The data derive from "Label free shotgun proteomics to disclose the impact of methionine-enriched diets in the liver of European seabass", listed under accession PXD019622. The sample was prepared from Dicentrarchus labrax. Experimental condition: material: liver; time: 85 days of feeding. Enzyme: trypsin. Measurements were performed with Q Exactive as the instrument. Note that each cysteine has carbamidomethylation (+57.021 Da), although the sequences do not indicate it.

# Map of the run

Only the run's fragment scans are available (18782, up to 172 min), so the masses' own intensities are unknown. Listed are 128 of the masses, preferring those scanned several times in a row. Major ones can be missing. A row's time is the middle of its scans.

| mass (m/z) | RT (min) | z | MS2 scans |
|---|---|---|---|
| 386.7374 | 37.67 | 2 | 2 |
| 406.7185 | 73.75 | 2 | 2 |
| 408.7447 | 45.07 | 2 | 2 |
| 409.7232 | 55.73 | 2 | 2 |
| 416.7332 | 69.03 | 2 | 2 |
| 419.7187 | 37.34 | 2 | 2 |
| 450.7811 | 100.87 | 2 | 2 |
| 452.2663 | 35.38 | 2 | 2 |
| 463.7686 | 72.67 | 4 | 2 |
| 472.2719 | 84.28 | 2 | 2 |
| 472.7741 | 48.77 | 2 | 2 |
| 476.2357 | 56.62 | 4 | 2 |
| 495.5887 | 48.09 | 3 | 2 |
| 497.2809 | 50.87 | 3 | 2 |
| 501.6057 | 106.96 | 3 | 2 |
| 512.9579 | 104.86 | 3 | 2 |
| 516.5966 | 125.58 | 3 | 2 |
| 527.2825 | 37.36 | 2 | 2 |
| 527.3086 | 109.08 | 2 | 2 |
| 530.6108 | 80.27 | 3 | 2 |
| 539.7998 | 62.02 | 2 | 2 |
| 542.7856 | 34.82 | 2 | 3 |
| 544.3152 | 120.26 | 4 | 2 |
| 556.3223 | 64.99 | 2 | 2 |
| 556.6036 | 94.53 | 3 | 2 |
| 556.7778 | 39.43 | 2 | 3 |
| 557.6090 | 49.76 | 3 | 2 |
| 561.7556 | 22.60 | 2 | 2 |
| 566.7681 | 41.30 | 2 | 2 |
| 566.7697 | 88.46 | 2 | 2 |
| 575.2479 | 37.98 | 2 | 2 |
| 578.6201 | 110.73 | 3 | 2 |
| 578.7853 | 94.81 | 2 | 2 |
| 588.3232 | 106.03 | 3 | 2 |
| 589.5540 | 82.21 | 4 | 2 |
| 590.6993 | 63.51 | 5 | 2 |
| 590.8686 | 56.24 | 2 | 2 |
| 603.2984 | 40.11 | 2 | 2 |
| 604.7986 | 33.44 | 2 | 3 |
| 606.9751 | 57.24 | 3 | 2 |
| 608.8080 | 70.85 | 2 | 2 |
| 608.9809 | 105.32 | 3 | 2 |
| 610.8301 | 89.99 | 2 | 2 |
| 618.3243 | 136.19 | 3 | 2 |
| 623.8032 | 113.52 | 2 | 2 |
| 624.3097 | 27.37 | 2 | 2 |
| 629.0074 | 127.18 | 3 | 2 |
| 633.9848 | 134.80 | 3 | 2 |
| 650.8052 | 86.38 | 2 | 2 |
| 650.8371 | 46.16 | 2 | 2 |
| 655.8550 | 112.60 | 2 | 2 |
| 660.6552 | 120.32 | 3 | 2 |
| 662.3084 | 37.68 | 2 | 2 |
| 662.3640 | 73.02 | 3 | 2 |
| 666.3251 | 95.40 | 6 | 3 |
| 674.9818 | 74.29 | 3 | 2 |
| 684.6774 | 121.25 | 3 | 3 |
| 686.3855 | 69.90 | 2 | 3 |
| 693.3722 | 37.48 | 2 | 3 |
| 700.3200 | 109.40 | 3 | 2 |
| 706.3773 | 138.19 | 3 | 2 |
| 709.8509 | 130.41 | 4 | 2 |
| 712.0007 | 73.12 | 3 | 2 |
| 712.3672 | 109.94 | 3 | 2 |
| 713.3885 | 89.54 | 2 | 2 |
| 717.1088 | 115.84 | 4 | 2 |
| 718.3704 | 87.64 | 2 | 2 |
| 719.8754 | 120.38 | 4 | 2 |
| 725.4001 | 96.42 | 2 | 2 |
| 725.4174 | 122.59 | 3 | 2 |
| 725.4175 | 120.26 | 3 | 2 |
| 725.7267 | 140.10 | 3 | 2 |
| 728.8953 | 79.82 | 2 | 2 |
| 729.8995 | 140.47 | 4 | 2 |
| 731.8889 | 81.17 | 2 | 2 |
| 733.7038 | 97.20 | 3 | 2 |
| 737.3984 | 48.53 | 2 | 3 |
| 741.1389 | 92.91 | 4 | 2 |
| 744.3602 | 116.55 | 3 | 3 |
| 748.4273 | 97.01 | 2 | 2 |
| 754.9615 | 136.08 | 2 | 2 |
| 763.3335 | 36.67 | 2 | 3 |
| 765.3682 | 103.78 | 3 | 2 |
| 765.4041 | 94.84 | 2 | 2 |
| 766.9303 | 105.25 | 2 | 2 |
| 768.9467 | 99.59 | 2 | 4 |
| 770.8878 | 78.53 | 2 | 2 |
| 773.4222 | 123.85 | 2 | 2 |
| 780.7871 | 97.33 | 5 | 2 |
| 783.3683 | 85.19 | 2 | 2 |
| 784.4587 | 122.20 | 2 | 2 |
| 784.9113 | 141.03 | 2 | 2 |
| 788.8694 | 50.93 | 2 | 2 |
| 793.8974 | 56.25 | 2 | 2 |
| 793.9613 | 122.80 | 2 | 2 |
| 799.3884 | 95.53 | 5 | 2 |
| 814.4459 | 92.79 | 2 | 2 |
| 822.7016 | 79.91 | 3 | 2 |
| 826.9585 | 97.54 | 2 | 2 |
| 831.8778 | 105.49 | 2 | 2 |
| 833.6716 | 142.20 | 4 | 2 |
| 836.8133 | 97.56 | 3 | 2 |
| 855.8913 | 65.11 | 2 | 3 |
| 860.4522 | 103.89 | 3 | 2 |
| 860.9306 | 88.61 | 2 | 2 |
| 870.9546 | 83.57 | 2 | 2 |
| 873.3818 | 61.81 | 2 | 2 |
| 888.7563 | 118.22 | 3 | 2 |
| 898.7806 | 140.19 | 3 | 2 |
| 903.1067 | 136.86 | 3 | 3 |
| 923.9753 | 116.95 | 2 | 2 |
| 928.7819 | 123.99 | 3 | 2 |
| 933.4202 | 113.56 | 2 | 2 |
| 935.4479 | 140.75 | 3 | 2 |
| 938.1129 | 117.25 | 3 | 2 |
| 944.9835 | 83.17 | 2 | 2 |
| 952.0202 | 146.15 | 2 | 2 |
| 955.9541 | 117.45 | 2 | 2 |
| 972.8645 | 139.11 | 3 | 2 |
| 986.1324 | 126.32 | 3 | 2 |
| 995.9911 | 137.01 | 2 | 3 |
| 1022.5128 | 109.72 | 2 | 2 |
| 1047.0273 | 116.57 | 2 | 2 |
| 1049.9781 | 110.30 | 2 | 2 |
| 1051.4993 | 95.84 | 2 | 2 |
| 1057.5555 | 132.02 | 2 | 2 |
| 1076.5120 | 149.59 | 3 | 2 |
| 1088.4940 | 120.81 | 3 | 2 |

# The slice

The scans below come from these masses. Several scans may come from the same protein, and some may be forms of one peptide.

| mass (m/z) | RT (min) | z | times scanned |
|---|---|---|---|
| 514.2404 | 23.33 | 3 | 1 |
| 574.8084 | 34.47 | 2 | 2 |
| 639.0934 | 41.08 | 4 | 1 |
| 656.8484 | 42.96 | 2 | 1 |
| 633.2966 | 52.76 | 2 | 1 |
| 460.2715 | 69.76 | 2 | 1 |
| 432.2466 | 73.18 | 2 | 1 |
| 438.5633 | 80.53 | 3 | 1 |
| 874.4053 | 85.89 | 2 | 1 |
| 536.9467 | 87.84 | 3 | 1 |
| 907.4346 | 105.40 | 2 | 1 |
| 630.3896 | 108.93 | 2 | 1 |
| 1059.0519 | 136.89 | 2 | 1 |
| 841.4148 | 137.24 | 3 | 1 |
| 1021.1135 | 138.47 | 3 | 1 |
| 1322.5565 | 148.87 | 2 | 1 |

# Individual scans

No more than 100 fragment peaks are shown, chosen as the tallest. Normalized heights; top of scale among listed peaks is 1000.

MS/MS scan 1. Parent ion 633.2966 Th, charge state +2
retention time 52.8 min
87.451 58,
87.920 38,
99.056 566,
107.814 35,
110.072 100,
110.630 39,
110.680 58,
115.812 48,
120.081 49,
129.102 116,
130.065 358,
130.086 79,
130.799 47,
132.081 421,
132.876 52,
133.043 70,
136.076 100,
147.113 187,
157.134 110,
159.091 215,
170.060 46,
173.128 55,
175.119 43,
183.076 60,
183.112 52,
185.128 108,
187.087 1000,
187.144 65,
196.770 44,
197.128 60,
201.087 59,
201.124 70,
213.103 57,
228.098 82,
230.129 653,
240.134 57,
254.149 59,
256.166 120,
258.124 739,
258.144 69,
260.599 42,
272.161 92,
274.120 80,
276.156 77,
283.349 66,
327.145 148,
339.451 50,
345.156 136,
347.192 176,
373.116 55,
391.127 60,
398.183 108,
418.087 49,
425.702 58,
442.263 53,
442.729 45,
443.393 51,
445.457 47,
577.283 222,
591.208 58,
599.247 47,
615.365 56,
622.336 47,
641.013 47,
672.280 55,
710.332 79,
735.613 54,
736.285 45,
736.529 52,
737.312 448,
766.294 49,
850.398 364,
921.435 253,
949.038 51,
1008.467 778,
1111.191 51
Identified fragments: y_1-H2O 129.102; y_1-NH3 130.086; imm C(cam) 133.043; y_1 147.113; int(AL-CO) 157.134; imm W 159.091; int(EA-H2O) 183.076; int(AL) 185.128; int(EA) 201.087; a_2 230.129; int(SAL-H2O) 254.149; b_2 258.124; y_2-H2O 258.144; int(SAL) 272.161; int(WS) 274.120; y_2 276.156; b_3-H2O 327.145; b_3 345.156; y_3 347.192; int(CTE-H2O) 373.116; int(CTE) 391.127; b_4-H2O 398.183; y_7^2+ 425.702; y_5 577.283; y_6 737.312; y_7 850.398; y_8 921.435; y_9 1008.467
Possible peptides:
1. AWSALCTEAEK (confidence 99%)
Protein: Protein kinase C and casein kinase substrate in neurons 2 (pacsin2, A0A8C4ISG3)

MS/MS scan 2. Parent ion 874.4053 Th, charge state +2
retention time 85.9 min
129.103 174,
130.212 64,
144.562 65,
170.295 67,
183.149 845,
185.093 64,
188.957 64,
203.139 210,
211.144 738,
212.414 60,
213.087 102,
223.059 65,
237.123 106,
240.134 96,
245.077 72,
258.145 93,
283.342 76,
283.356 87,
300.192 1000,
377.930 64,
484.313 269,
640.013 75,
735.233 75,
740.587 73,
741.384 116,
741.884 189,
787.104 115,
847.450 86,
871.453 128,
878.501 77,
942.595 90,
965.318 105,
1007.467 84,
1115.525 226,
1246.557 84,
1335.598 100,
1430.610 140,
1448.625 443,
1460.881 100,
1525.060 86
Identified fragments: y_2 203.139; b_2-H2O 240.134; b_2 258.145; y_3 300.192; b_4 484.313; b_8 871.453; b_10 1115.525; b_11 1246.557; b_13-H2O 1430.610; b_13 1448.625
Possible peptides:
1. KELLSQGDEDMSDPLA (confidence 90%)
Protein: Low density lipoprotein receptor-related protein 1Ab (LOC127376798, A0A8C4EJQ8)

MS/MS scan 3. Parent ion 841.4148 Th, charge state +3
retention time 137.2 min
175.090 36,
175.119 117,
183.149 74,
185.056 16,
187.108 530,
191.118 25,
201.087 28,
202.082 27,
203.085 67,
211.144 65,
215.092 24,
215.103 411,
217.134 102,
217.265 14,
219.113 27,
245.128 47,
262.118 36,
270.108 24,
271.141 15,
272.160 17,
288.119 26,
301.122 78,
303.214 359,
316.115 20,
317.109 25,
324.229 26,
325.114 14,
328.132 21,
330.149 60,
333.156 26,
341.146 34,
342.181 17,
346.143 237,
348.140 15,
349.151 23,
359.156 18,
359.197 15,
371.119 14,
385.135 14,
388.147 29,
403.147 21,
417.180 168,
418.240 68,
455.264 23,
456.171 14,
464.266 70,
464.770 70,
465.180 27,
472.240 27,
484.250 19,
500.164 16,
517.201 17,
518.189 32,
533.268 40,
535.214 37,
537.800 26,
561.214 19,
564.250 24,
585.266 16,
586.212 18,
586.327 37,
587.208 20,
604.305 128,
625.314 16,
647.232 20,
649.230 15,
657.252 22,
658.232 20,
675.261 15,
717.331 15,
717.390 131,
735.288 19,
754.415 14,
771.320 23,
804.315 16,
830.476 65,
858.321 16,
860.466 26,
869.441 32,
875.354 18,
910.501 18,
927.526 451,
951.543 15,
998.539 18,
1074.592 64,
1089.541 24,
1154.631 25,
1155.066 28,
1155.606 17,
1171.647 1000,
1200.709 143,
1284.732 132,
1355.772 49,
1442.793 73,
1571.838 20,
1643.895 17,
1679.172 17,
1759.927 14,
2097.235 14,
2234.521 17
Identified fragments: int(MA-CO) 175.090; y_1 175.119; int(LP-CO) 183.149; a_2 187.108; int(AF-CO) 191.118; int(AE) 201.087; int(NS) 202.082; int(MA) 203.085; int(LP) 211.144; b_2 215.103; int(PF-CO) 217.134; int(AF) 219.113; int(PF) 245.128; int(FN) 262.118; int(AES-H2O) 270.108; int(SAL) 272.160; int(AES) 288.119; y_2 303.214; int(DAE) 316.115; int(NSD) 317.109; int(PII) 324.229; b_3-H2O 328.132; int(AFN) 333.156; int(PFP) 342.181; b_3 346.143; int(FNS) 349.151; int(DDK) 359.156; y_6^2+ 359.197; int(NSDA) 388.147; int(SDAE) 403.147; b_4 417.180; y_3 418.240; y_8-H2O^2+ 455.264; y_8^2+ 464.266; y_8^2+ iso1 464.770; y_4 533.268; y_9^2+ 537.800; b_5 564.250; y_10^2+ 586.327; y_5 604.305; int(PIIADD) 625.314; y_6 717.390; y_7 830.476; y_8-NH3 910.501; y_8 927.526; y_9 1074.592; y_10 1171.647; y_11 1284.732; y_12 1355.772; y_13 1442.793; y_14 1571.838
Possible peptides:
1. DVMAFNSDAESALPFPIIADDKR (confidence 99%)
Protein: Peroxiredoxin-6 (prdx6, A0A8P4KPD6)

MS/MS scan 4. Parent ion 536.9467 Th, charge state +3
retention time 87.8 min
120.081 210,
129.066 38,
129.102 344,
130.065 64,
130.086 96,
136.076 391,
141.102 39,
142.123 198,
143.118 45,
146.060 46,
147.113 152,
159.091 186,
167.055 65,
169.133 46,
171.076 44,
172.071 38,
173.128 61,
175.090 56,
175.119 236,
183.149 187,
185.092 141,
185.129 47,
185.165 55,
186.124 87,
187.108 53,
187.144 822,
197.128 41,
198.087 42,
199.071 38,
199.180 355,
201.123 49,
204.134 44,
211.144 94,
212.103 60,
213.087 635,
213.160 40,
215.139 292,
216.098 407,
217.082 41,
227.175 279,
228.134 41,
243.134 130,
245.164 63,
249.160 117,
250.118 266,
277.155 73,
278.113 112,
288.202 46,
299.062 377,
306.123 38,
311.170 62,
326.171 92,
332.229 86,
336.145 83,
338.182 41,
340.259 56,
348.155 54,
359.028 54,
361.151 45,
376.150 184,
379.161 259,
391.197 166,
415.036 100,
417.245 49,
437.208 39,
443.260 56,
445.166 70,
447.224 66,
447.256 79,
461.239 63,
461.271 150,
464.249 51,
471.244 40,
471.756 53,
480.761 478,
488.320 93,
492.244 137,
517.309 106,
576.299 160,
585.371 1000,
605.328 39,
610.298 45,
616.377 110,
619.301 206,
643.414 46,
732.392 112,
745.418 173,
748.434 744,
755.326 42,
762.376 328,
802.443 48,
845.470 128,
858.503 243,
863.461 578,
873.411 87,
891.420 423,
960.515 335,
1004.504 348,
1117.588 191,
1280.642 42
Identified fragments: y_1-H2O 129.102; y_1-NH3 130.086; imm Y 136.076; y_1 147.113; imm W 159.091; a_2 187.144; b_2-H2O 197.128; b_2 215.139; b_3-H2O 311.170; y_3 332.229; int(TNY-H2O) 361.151; int(TNY) 379.161; int(NYL) 391.197; y_7-H2O^2+ 437.208; y_4-H2O 443.260; y_4 461.271; a_4 464.249; b_4 492.244; y_5 576.299; b_5 605.328; y_6 762.376; y_7-H2O 873.411; y_7 891.420; y_8 1004.504; y_9 1117.588; y_10 1280.642
Possible peptides:
1. ITNYLLEWDEGKK (confidence 95%)
Protein: Fibronectin type III domain containing 3Ba (fndc3ba, A0A8C4HPU7)

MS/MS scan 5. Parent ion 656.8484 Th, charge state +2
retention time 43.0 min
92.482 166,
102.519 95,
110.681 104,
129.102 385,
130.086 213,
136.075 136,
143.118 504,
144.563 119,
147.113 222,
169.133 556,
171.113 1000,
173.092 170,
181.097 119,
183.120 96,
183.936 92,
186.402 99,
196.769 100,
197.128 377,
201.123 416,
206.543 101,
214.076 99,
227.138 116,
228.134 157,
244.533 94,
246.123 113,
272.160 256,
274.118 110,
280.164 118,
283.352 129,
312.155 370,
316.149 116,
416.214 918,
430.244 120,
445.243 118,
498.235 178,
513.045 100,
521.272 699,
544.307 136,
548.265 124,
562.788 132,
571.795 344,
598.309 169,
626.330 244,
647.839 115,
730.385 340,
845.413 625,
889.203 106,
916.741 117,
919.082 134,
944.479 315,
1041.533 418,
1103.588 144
Identified fragments: y_1-H2O 129.102; y_1-NH3 130.086; a_2 143.118; y_1 147.113; int(PV-CO) 169.133; b_2 171.113; int(AT) 173.092; int(PV) 197.128; b_3 272.160; int(PVD) 312.155; y_4 416.214; int(PVDW) 498.235; y_9^2+ 521.272; y_5 544.307; y_10-H2O^2+ 562.788; y_10^2+ 571.795; y_11-H2O^2+ 598.309; int(PVDWK) 626.330; parent-H2O^2+ 647.839; y_6 730.385; y_7 845.413; y_8 944.479; y_9 1041.533
Possible peptides:
1. VATPVDWKPGDK (confidence 99%)
Protein: Peroxiredoxin-6 (prdx6, A0A8P4KPD6)

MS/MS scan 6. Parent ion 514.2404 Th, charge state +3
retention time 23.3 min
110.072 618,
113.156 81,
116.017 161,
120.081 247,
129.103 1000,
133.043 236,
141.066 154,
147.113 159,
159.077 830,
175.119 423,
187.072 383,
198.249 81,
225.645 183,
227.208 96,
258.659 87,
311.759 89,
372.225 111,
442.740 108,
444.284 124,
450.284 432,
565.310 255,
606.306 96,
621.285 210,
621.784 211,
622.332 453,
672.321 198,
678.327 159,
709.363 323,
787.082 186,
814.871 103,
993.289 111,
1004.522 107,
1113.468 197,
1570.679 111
Identified fragments: imm F 120.081; imm C(cam) 133.043; a_2 159.077; y_1 175.119; b_2 187.072; y_3^2+ 225.645; y_3 450.284; y_4 565.310; y_10^2+ 621.285; y_10^2+ iso1 621.784; y_5 622.332; b_6 672.321; y_6 709.363; y_9 1113.468
Possible peptides:
1. DALKDECSGDFKR (confidence 99%)
Protein: Annexin (anxa13, A0A8P4GHC2)

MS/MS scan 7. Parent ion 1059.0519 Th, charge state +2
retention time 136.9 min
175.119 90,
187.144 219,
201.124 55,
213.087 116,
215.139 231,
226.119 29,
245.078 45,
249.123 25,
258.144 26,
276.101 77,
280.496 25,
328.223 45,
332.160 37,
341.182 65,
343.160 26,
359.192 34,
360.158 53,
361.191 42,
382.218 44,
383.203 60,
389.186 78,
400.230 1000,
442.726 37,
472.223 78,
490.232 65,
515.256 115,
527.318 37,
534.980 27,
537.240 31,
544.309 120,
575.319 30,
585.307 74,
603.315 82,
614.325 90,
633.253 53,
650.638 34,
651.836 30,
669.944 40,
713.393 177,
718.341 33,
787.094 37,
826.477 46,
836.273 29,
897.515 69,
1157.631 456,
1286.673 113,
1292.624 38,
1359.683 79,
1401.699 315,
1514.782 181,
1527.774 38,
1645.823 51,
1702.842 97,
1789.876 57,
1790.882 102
Identified fragments: y_1 175.119; a_2 187.144; int(IS) 201.124; int(DP) 213.087; b_2 215.139; int(PQ) 226.119; int(DE) 245.078; int(ISG) 258.144; int(SGM) 276.101; b_3 328.223; int(PYA) 332.160; int(MID) 360.158; y_3-H2O 382.218; y_3-NH3 383.203; int(ISGM) 389.186; y_3 400.230; y_4 515.256; int(PYAIV) 544.309; a_6 575.319; b_6-H2O 585.307; b_6 603.315; y_5 614.325; y_6 713.393; y_7 826.477; y_8 897.515; y_10 1157.631; y_11 1286.673; y_12 1401.699; y_13 1514.782; y_14 1645.823; y_15 1702.842; y_16 1789.876; y_16 iso1 1790.882
Possible peptides:
1. TLISGMIDEPYAIVVDPQR (confidence 99%)
Protein: Low density lipoprotein receptor-related protein 1Ab (LOC127376798, A0A8C4EJQ8)

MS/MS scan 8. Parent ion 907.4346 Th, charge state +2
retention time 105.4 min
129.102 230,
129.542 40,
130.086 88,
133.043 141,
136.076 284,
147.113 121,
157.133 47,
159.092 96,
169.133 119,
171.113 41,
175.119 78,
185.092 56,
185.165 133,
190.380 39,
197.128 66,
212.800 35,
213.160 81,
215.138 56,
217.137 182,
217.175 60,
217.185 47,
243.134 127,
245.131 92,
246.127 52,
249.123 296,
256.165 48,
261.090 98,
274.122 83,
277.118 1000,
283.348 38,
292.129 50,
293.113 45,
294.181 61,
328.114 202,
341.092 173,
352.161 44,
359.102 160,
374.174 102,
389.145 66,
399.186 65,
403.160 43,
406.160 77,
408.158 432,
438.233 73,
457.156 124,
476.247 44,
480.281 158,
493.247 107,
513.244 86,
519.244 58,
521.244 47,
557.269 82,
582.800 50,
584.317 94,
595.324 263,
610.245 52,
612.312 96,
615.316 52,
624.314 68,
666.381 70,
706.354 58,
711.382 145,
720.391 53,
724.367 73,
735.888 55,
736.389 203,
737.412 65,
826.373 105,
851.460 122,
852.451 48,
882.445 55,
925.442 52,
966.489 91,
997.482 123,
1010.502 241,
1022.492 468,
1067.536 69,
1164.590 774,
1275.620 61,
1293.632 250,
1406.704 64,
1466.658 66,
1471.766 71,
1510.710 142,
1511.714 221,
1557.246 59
Identified fragments: y_1-H2O 129.102; y_1-NH3 130.086; y_1 147.113; a_2 249.123; b_2 277.118; int(EMI) 374.174; b_3 408.158; y_4 480.281; a_4 493.247; b_4 521.244; y_11^2+ 582.800; y_6 666.381; y_7-NH3 720.391; y_7 737.412; y_8 851.460; y_9 966.489; y_10 1067.536; y_11 1164.590; y_12-H2O 1275.620; y_12 1293.632; y_13 1406.704
Possible peptides:
1. FEMIEPTDNASVSFVK (confidence 99%)
Protein: Carotenoid-cleaving dioxygenase, mitochondrial (A0A8C4GE29)

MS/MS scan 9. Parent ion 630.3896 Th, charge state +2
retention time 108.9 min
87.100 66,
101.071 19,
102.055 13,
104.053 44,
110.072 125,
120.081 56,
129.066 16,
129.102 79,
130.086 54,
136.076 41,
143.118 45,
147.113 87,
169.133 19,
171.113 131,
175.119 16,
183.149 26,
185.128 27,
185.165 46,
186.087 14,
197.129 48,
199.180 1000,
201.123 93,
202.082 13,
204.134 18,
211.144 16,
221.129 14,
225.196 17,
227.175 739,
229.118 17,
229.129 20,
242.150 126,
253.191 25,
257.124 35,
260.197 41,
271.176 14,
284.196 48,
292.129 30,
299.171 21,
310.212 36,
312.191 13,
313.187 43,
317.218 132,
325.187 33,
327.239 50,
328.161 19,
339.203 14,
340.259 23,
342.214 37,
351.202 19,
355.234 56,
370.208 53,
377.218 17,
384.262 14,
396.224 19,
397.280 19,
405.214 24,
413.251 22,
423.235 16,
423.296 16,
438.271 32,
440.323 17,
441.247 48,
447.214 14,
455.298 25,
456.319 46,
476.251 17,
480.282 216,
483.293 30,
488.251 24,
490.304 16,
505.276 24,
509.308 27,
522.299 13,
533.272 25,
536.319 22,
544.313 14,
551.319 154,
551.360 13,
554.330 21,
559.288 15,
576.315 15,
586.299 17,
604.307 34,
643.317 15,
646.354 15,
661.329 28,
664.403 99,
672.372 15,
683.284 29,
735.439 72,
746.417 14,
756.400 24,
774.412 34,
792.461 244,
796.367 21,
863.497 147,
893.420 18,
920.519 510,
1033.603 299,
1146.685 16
Identified fragments: int(GA-CO) 101.071; int(GA) 129.066; y_1-H2O 129.102; y_1-NH3 130.086; imm Y 136.076; int(LG-CO) 143.118; y_1 147.113; int(LG) 171.113; int(AL) 185.128; int(GAG) 186.087; a_2 199.180; b_2 227.175; int(LGA) 242.150; int(GAGA) 257.124; y_2 260.197; int(LLG) 284.196; int(AYG) 292.129; int(LGAG) 299.171; int(AGAL) 313.187; y_3 317.218; b_3 340.259; int(LLGA) 355.234; b_4 397.280; int(LAYG) 405.214; y_4 480.282; y_5 551.319; y_6 664.403; y_7 735.439; y_8 792.461; y_9 863.497; y_10 920.519; y_11 1033.603; y_12 1146.685
Possible peptides:
1. LLLGAGALAYGIK (confidence 99%)
Protein: Prohibitin (phb2b, A0A8C4EUT0)

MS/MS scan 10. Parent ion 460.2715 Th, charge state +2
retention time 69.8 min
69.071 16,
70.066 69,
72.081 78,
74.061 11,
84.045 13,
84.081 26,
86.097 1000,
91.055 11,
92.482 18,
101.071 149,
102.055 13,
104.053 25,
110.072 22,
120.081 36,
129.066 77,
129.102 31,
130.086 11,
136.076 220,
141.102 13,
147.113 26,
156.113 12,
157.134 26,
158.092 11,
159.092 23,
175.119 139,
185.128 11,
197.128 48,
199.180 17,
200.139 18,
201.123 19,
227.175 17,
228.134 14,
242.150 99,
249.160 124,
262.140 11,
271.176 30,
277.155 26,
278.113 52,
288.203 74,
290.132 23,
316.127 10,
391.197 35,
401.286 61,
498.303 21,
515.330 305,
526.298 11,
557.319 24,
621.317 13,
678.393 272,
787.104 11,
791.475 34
Identified fragments: imm L/I 86.097; a_2 101.071; b_2 129.066; imm Y 136.076; int(AL-CO) 157.134; y_1-NH3 158.092; y_1 175.119; int(AL) 185.128; int(II-CO) 199.180; int(NI-CO) 200.139; int(II) 227.175; int(NI) 228.134; b_3 242.150; int(LY-CO) 249.160; y_2-NH3 271.176; int(LY) 277.155; int(YN) 278.113; y_2 288.203; int(LYN) 391.197; y_3 401.286; y_4-NH3 498.303; y_4 515.330; y_5 678.393; y_6 791.475
Possible peptides:
1. GALYNIIR (confidence 99%)
Protein: Carotenoid-cleaving dioxygenase, mitochondrial (A0A8C4GE29)

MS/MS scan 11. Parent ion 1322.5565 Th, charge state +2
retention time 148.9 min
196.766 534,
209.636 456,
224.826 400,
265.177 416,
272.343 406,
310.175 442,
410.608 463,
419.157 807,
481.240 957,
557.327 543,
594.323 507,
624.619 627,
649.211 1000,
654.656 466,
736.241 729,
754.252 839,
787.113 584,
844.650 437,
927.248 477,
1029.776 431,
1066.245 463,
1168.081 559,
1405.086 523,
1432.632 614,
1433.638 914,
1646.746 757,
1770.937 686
Identified fragments: y_2 310.175; b_4-H2O 419.157; y_4 481.240; y_5 594.323; b_6-H2O 649.211; b_7-H2O 736.241; b_7 754.252; y_12 1432.632; y_12 iso1 1433.638
Possible peptides:
1. (ac)-SGSYDDSMIDVSSDSFWEIGNYK (confidence 90%)
Protein: Protein kinase C and casein kinase substrate in neurons 2 (pacsin2, A0A8C4ISG3)

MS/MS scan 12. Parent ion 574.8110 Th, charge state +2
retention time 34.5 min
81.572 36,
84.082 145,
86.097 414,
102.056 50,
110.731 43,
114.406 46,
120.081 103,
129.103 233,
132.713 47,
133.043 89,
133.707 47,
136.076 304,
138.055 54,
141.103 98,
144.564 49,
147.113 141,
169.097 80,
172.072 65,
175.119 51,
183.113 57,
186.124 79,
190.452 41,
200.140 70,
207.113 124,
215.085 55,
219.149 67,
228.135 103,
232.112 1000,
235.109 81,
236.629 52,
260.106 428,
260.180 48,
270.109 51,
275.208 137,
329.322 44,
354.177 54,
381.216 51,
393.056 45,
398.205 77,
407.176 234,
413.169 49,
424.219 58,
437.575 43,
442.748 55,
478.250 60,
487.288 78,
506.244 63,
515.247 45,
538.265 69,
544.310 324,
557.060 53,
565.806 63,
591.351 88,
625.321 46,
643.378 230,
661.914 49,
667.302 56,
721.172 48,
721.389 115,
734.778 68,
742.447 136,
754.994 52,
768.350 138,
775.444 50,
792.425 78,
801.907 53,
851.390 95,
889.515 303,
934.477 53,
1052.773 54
Identified fragments: imm K-NH3 84.082; imm F 120.081; y_1-H2O 129.103; a_1 133.043; y_1 147.113; a_2 232.112; b_2 260.106; int(GPD) 270.109; y_2 275.208; int(GPDK) 398.205; b_3 407.176; a_4 478.250; y_4 487.288; b_4 506.244; y_5 544.310; parent-H2O^2+ 565.806; y_6 643.378; y_7 742.447; y_8 889.515
Possible peptides:
1. CVFVVGPDKK (confidence 99%)
Protein: Peroxiredoxin-6 (prdx6, A0A8P4KPD6)

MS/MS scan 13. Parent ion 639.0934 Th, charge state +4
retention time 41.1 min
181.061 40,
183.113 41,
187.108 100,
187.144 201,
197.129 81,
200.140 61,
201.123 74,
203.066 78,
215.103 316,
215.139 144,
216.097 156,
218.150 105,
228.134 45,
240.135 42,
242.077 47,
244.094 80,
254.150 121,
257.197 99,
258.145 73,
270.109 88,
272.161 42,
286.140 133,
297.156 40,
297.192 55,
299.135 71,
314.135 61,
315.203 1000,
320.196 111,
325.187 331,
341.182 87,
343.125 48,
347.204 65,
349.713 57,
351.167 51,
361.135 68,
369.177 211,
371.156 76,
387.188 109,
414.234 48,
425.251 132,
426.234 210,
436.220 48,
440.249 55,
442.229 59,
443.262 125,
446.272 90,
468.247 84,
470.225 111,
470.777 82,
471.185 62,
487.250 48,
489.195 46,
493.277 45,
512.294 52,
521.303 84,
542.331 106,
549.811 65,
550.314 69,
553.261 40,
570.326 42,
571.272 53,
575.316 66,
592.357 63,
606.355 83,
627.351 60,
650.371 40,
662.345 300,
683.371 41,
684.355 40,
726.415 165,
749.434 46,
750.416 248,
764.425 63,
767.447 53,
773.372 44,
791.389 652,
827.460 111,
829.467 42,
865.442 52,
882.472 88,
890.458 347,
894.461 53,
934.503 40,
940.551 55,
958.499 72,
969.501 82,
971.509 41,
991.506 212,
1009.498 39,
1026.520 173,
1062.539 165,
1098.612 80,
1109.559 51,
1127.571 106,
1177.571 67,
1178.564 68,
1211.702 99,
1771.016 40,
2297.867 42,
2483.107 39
Identified fragments: y_2-H2O 200.140; y_2-NH3 201.123; y_2 218.150; int(GVT-H2O) 240.135; int(LTG-H2O) 254.150; b_2 257.197; int(GVT) 258.145; int(LTG) 272.161; int(QPA) 297.156; y_3-H2O 297.192; int(PSE) 314.135; y_3 315.203; y_6^2+ 320.196; int(QPV) 325.187; int(TGSD) 361.135; int(PSEG) 371.156; b_8^2+ 414.234; y_4-H2O 425.251; y_4-NH3 426.234; int(KPSE) 442.229; y_4 443.262; int(PSEGV) 470.225; b_9^2+ 470.777; int(PVQPA) 493.277; b_10-H2O^2+ 512.294; b_10^2+ 521.303; y_5 542.331; b_11^2+ 549.811; b_11^2+ iso1 550.314; b_5 570.326; int(PSEGVT) 571.272; b_12^2+ 606.355; b_6 627.351; b_7 726.415; y_7-NH3 750.416; b_15^2+ 764.425; y_7 767.447; b_8 827.460; y_8-NH3 865.442; y_8 882.472; b_9 940.551; y_9 969.501; y_10-NH3 1009.498; y_10 1026.520; b_11 1098.612; y_11-H2O 1109.559; y_11 1127.571; b_12 1211.702
Possible peptides:
1. KKPSEGVTLTGISQTGSDQPVQPAK (confidence 99%)
Protein: Protein kinase C and casein kinase substrate in neurons 2 (pacsin2, A0A8C4ISG3)
Probably mixed in: VDATVESEVATR, 2+, precursor 638.82. Ions: b_2 215.103; b_3 286.140; y_3 347.204; b_4 387.188; y_4 446.272; y_5 575.316; y_6 662.345; y_7 791.389; y_8 890.458; y_9 991.506; y_10 1062.539; y_11 1177.571

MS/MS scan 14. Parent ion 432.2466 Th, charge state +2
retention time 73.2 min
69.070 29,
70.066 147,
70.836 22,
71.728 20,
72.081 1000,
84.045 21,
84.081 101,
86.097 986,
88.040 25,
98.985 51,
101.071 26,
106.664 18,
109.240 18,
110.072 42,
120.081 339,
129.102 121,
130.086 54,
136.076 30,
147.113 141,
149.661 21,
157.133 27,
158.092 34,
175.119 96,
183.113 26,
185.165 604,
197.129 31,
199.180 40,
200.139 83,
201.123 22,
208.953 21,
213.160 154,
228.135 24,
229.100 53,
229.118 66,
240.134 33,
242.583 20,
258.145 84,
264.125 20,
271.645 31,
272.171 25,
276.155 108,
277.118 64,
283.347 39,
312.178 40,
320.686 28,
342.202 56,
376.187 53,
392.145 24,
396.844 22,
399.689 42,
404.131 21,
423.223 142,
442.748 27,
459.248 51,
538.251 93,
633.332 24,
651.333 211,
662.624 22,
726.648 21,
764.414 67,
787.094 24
Identified fragments: imm V 72.081; imm E-H2O 84.045; imm K-NH3 84.081; imm L/I 86.097; imm D 88.040; imm F 120.081; y_1-H2O 129.102; y_1-NH3 130.086; y_1 147.113; a_2 185.165; int(LD-CO) 201.123; b_2 213.160; int(LD) 229.118; y_2-H2O 258.145; y_2 276.155; int(FE) 277.118; int(LLD) 342.202; int(LDF) 376.187; int(DFE) 392.145; y_3 423.223; y_4 538.251; y_5 651.333; y_6 764.414
Possible peptides:
1. VLLDFEK (confidence 99%)
Protein: Splicing factor 3a, subunit 3 (sf3a3, A0A8P4KGS1)

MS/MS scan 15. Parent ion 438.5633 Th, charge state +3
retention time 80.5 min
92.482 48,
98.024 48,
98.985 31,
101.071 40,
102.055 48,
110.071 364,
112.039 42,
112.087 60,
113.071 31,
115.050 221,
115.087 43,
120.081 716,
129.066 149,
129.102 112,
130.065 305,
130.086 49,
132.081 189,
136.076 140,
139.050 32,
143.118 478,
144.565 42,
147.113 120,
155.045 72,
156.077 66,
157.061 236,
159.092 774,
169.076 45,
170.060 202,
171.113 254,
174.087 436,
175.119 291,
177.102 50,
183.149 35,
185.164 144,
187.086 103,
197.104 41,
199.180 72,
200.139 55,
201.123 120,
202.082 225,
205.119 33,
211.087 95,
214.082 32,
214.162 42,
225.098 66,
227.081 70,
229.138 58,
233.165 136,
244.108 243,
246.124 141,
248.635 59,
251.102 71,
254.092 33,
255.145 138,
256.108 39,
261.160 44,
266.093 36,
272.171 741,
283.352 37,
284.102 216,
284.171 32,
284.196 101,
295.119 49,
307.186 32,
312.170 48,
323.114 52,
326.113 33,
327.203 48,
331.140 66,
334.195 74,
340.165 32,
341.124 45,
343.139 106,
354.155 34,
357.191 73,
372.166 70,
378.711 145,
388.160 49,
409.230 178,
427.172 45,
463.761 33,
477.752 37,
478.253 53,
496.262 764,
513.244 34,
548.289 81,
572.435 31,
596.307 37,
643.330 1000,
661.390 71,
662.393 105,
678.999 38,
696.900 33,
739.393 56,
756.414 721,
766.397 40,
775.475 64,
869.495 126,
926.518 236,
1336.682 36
Identified fragments: imm H 110.071; imm R-NH3 112.087; imm F 120.081; int(GI-CO) 143.118; imm W 159.092; int(GI) 171.113; a_2 174.087; y_1 175.119; int(SH-CO) 197.104; b_2 202.082; y_3^2+ 205.119; int(SH) 225.098; int(LF-CO) 233.165; int(WG) 244.108; y_4^2+ 248.635; y_2-NH3 255.145; int(LF) 261.160; y_2 272.171; int(GIL) 284.196; int(SWG) 331.140; int(FSH-H2O) 354.155; int(WGI) 357.191; int(FSH) 372.166; y_6^2+ 378.711; b_3 388.160; y_3 409.230; b_4-H2O 427.172; y_8^2+ 463.761; y_4-H2O 478.253; y_4 496.262; b_9-NH3^2+ 513.244; y_9-NH3^2+ 548.289; y_5 643.330; y_6-NH3 739.393; y_6 756.414; y_7 869.495; y_8 926.518
Possible peptides:
1. NSWGILFSHPR (confidence 99%)
Protein: Peroxiredoxin-6 (prdx6, A0A8P4KPD6)

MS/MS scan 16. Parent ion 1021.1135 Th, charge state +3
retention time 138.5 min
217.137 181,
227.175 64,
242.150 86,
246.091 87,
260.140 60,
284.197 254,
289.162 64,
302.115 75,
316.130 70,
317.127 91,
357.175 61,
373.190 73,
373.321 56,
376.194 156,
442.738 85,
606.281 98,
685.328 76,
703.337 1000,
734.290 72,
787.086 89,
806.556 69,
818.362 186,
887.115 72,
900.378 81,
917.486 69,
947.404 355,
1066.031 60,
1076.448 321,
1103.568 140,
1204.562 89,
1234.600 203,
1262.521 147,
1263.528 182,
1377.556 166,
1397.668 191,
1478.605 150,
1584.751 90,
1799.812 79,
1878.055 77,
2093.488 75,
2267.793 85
Identified fragments: b_3 284.197; y_2 289.162; int(DW) 302.115; int(WE) 316.130; y_3 376.194; y_5 606.281; y_6-H2O 685.328; y_6 703.337; y_7 818.362; b_9 917.486; y_8 947.404; y_9 1076.448; b_10 1103.568; b_11 1234.600; y_10 1262.521; y_10 iso1 1263.528; y_11 1377.556; b_12 1397.668; y_12 1478.605; b_15 1799.812
Possible peptides:
1. AIVVDPQHGWMYWTDWEEDPTESNR (confidence 90%)
Protein: Low density lipoprotein receptor-related protein 1Ab (LOC127376798, A0A8C4EJQ8)

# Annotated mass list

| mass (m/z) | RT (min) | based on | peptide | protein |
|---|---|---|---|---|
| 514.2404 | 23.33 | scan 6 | DALKDECSGDFKR | anxa13 |
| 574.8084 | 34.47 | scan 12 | CVFVVGPDKK | prdx6 |
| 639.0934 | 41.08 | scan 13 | KKPSEGVTLTGISQTGSDQPVQPAK | pacsin2 |
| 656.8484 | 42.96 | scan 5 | VATPVDWKPGDK | prdx6 |
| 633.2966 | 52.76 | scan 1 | AWSALCTEAEK | pacsin2 |
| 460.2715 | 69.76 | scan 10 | GALYNIIR | Carotenoid-cleaving dioxygenase, mitochondrial (A0A8C4GE29) |
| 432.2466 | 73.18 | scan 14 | VLLDFEK | sf3a3 |
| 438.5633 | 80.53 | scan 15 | NSWGILFSHPR | prdx6 |
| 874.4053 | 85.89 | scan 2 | KELLSQGDEDMSDPLA | Low density lipoprotein receptor-related protein 1Ab (A0A8C4EJQ8) |
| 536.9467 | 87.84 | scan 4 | ITNYLLEWDEGKK | fndc3ba |
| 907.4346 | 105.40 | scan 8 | FEMIEPTDNASVSFVK | Carotenoid-cleaving dioxygenase, mitochondrial (A0A8C4GE29) |
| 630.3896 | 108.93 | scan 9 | LLLGAGALAYGIK | phb2b |
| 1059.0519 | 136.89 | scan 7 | TLISGMIDEPYAIVVDPQR | Low density lipoprotein receptor-related protein 1Ab (A0A8C4EJQ8) |
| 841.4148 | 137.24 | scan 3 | DVMAFNSDAESALPFPIIADDKR | prdx6 |
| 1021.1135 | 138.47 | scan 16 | AIVVDPQHGWMYWTDWEEDPTESNR | Low density lipoprotein receptor-related protein 1Ab (A0A8C4EJQ8) |
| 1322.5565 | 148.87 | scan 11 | (ac)-SGSYDDSMIDVSSDSFWEIGNYK | pacsin2 |

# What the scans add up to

- Scans 1, 11 and 13: 3 peptides of Protein kinase C and casein kinase substrate in neurons 2 (pacsin2, A0A8C4ISG3). These scans cover residues 2-24, 81-91 and 333-357 of its 504 residues.
- Scans 2, 7 and 16: 3 peptides of Low density lipoprotein receptor-related protein 1Ab (LOC127376798, A0A8C4EJQ8). These scans cover residues 659-683, 4000-4018 and 4551-4566 of its 4566 residues.
- Scans 3, 5, 12 and 15: 4 peptides of Peroxiredoxin-6 (prdx6, A0A8P4KPD6). These scans cover residues 30-40, 84-106, 131-140 and 173-184 of its 221 residues.
- Scans 8 and 10: 2 peptides of Carotenoid-cleaving dioxygenase, mitochondrial (A0A8C4GE29). These scans cover residues 173-188 and 250-257 of its 584 residues.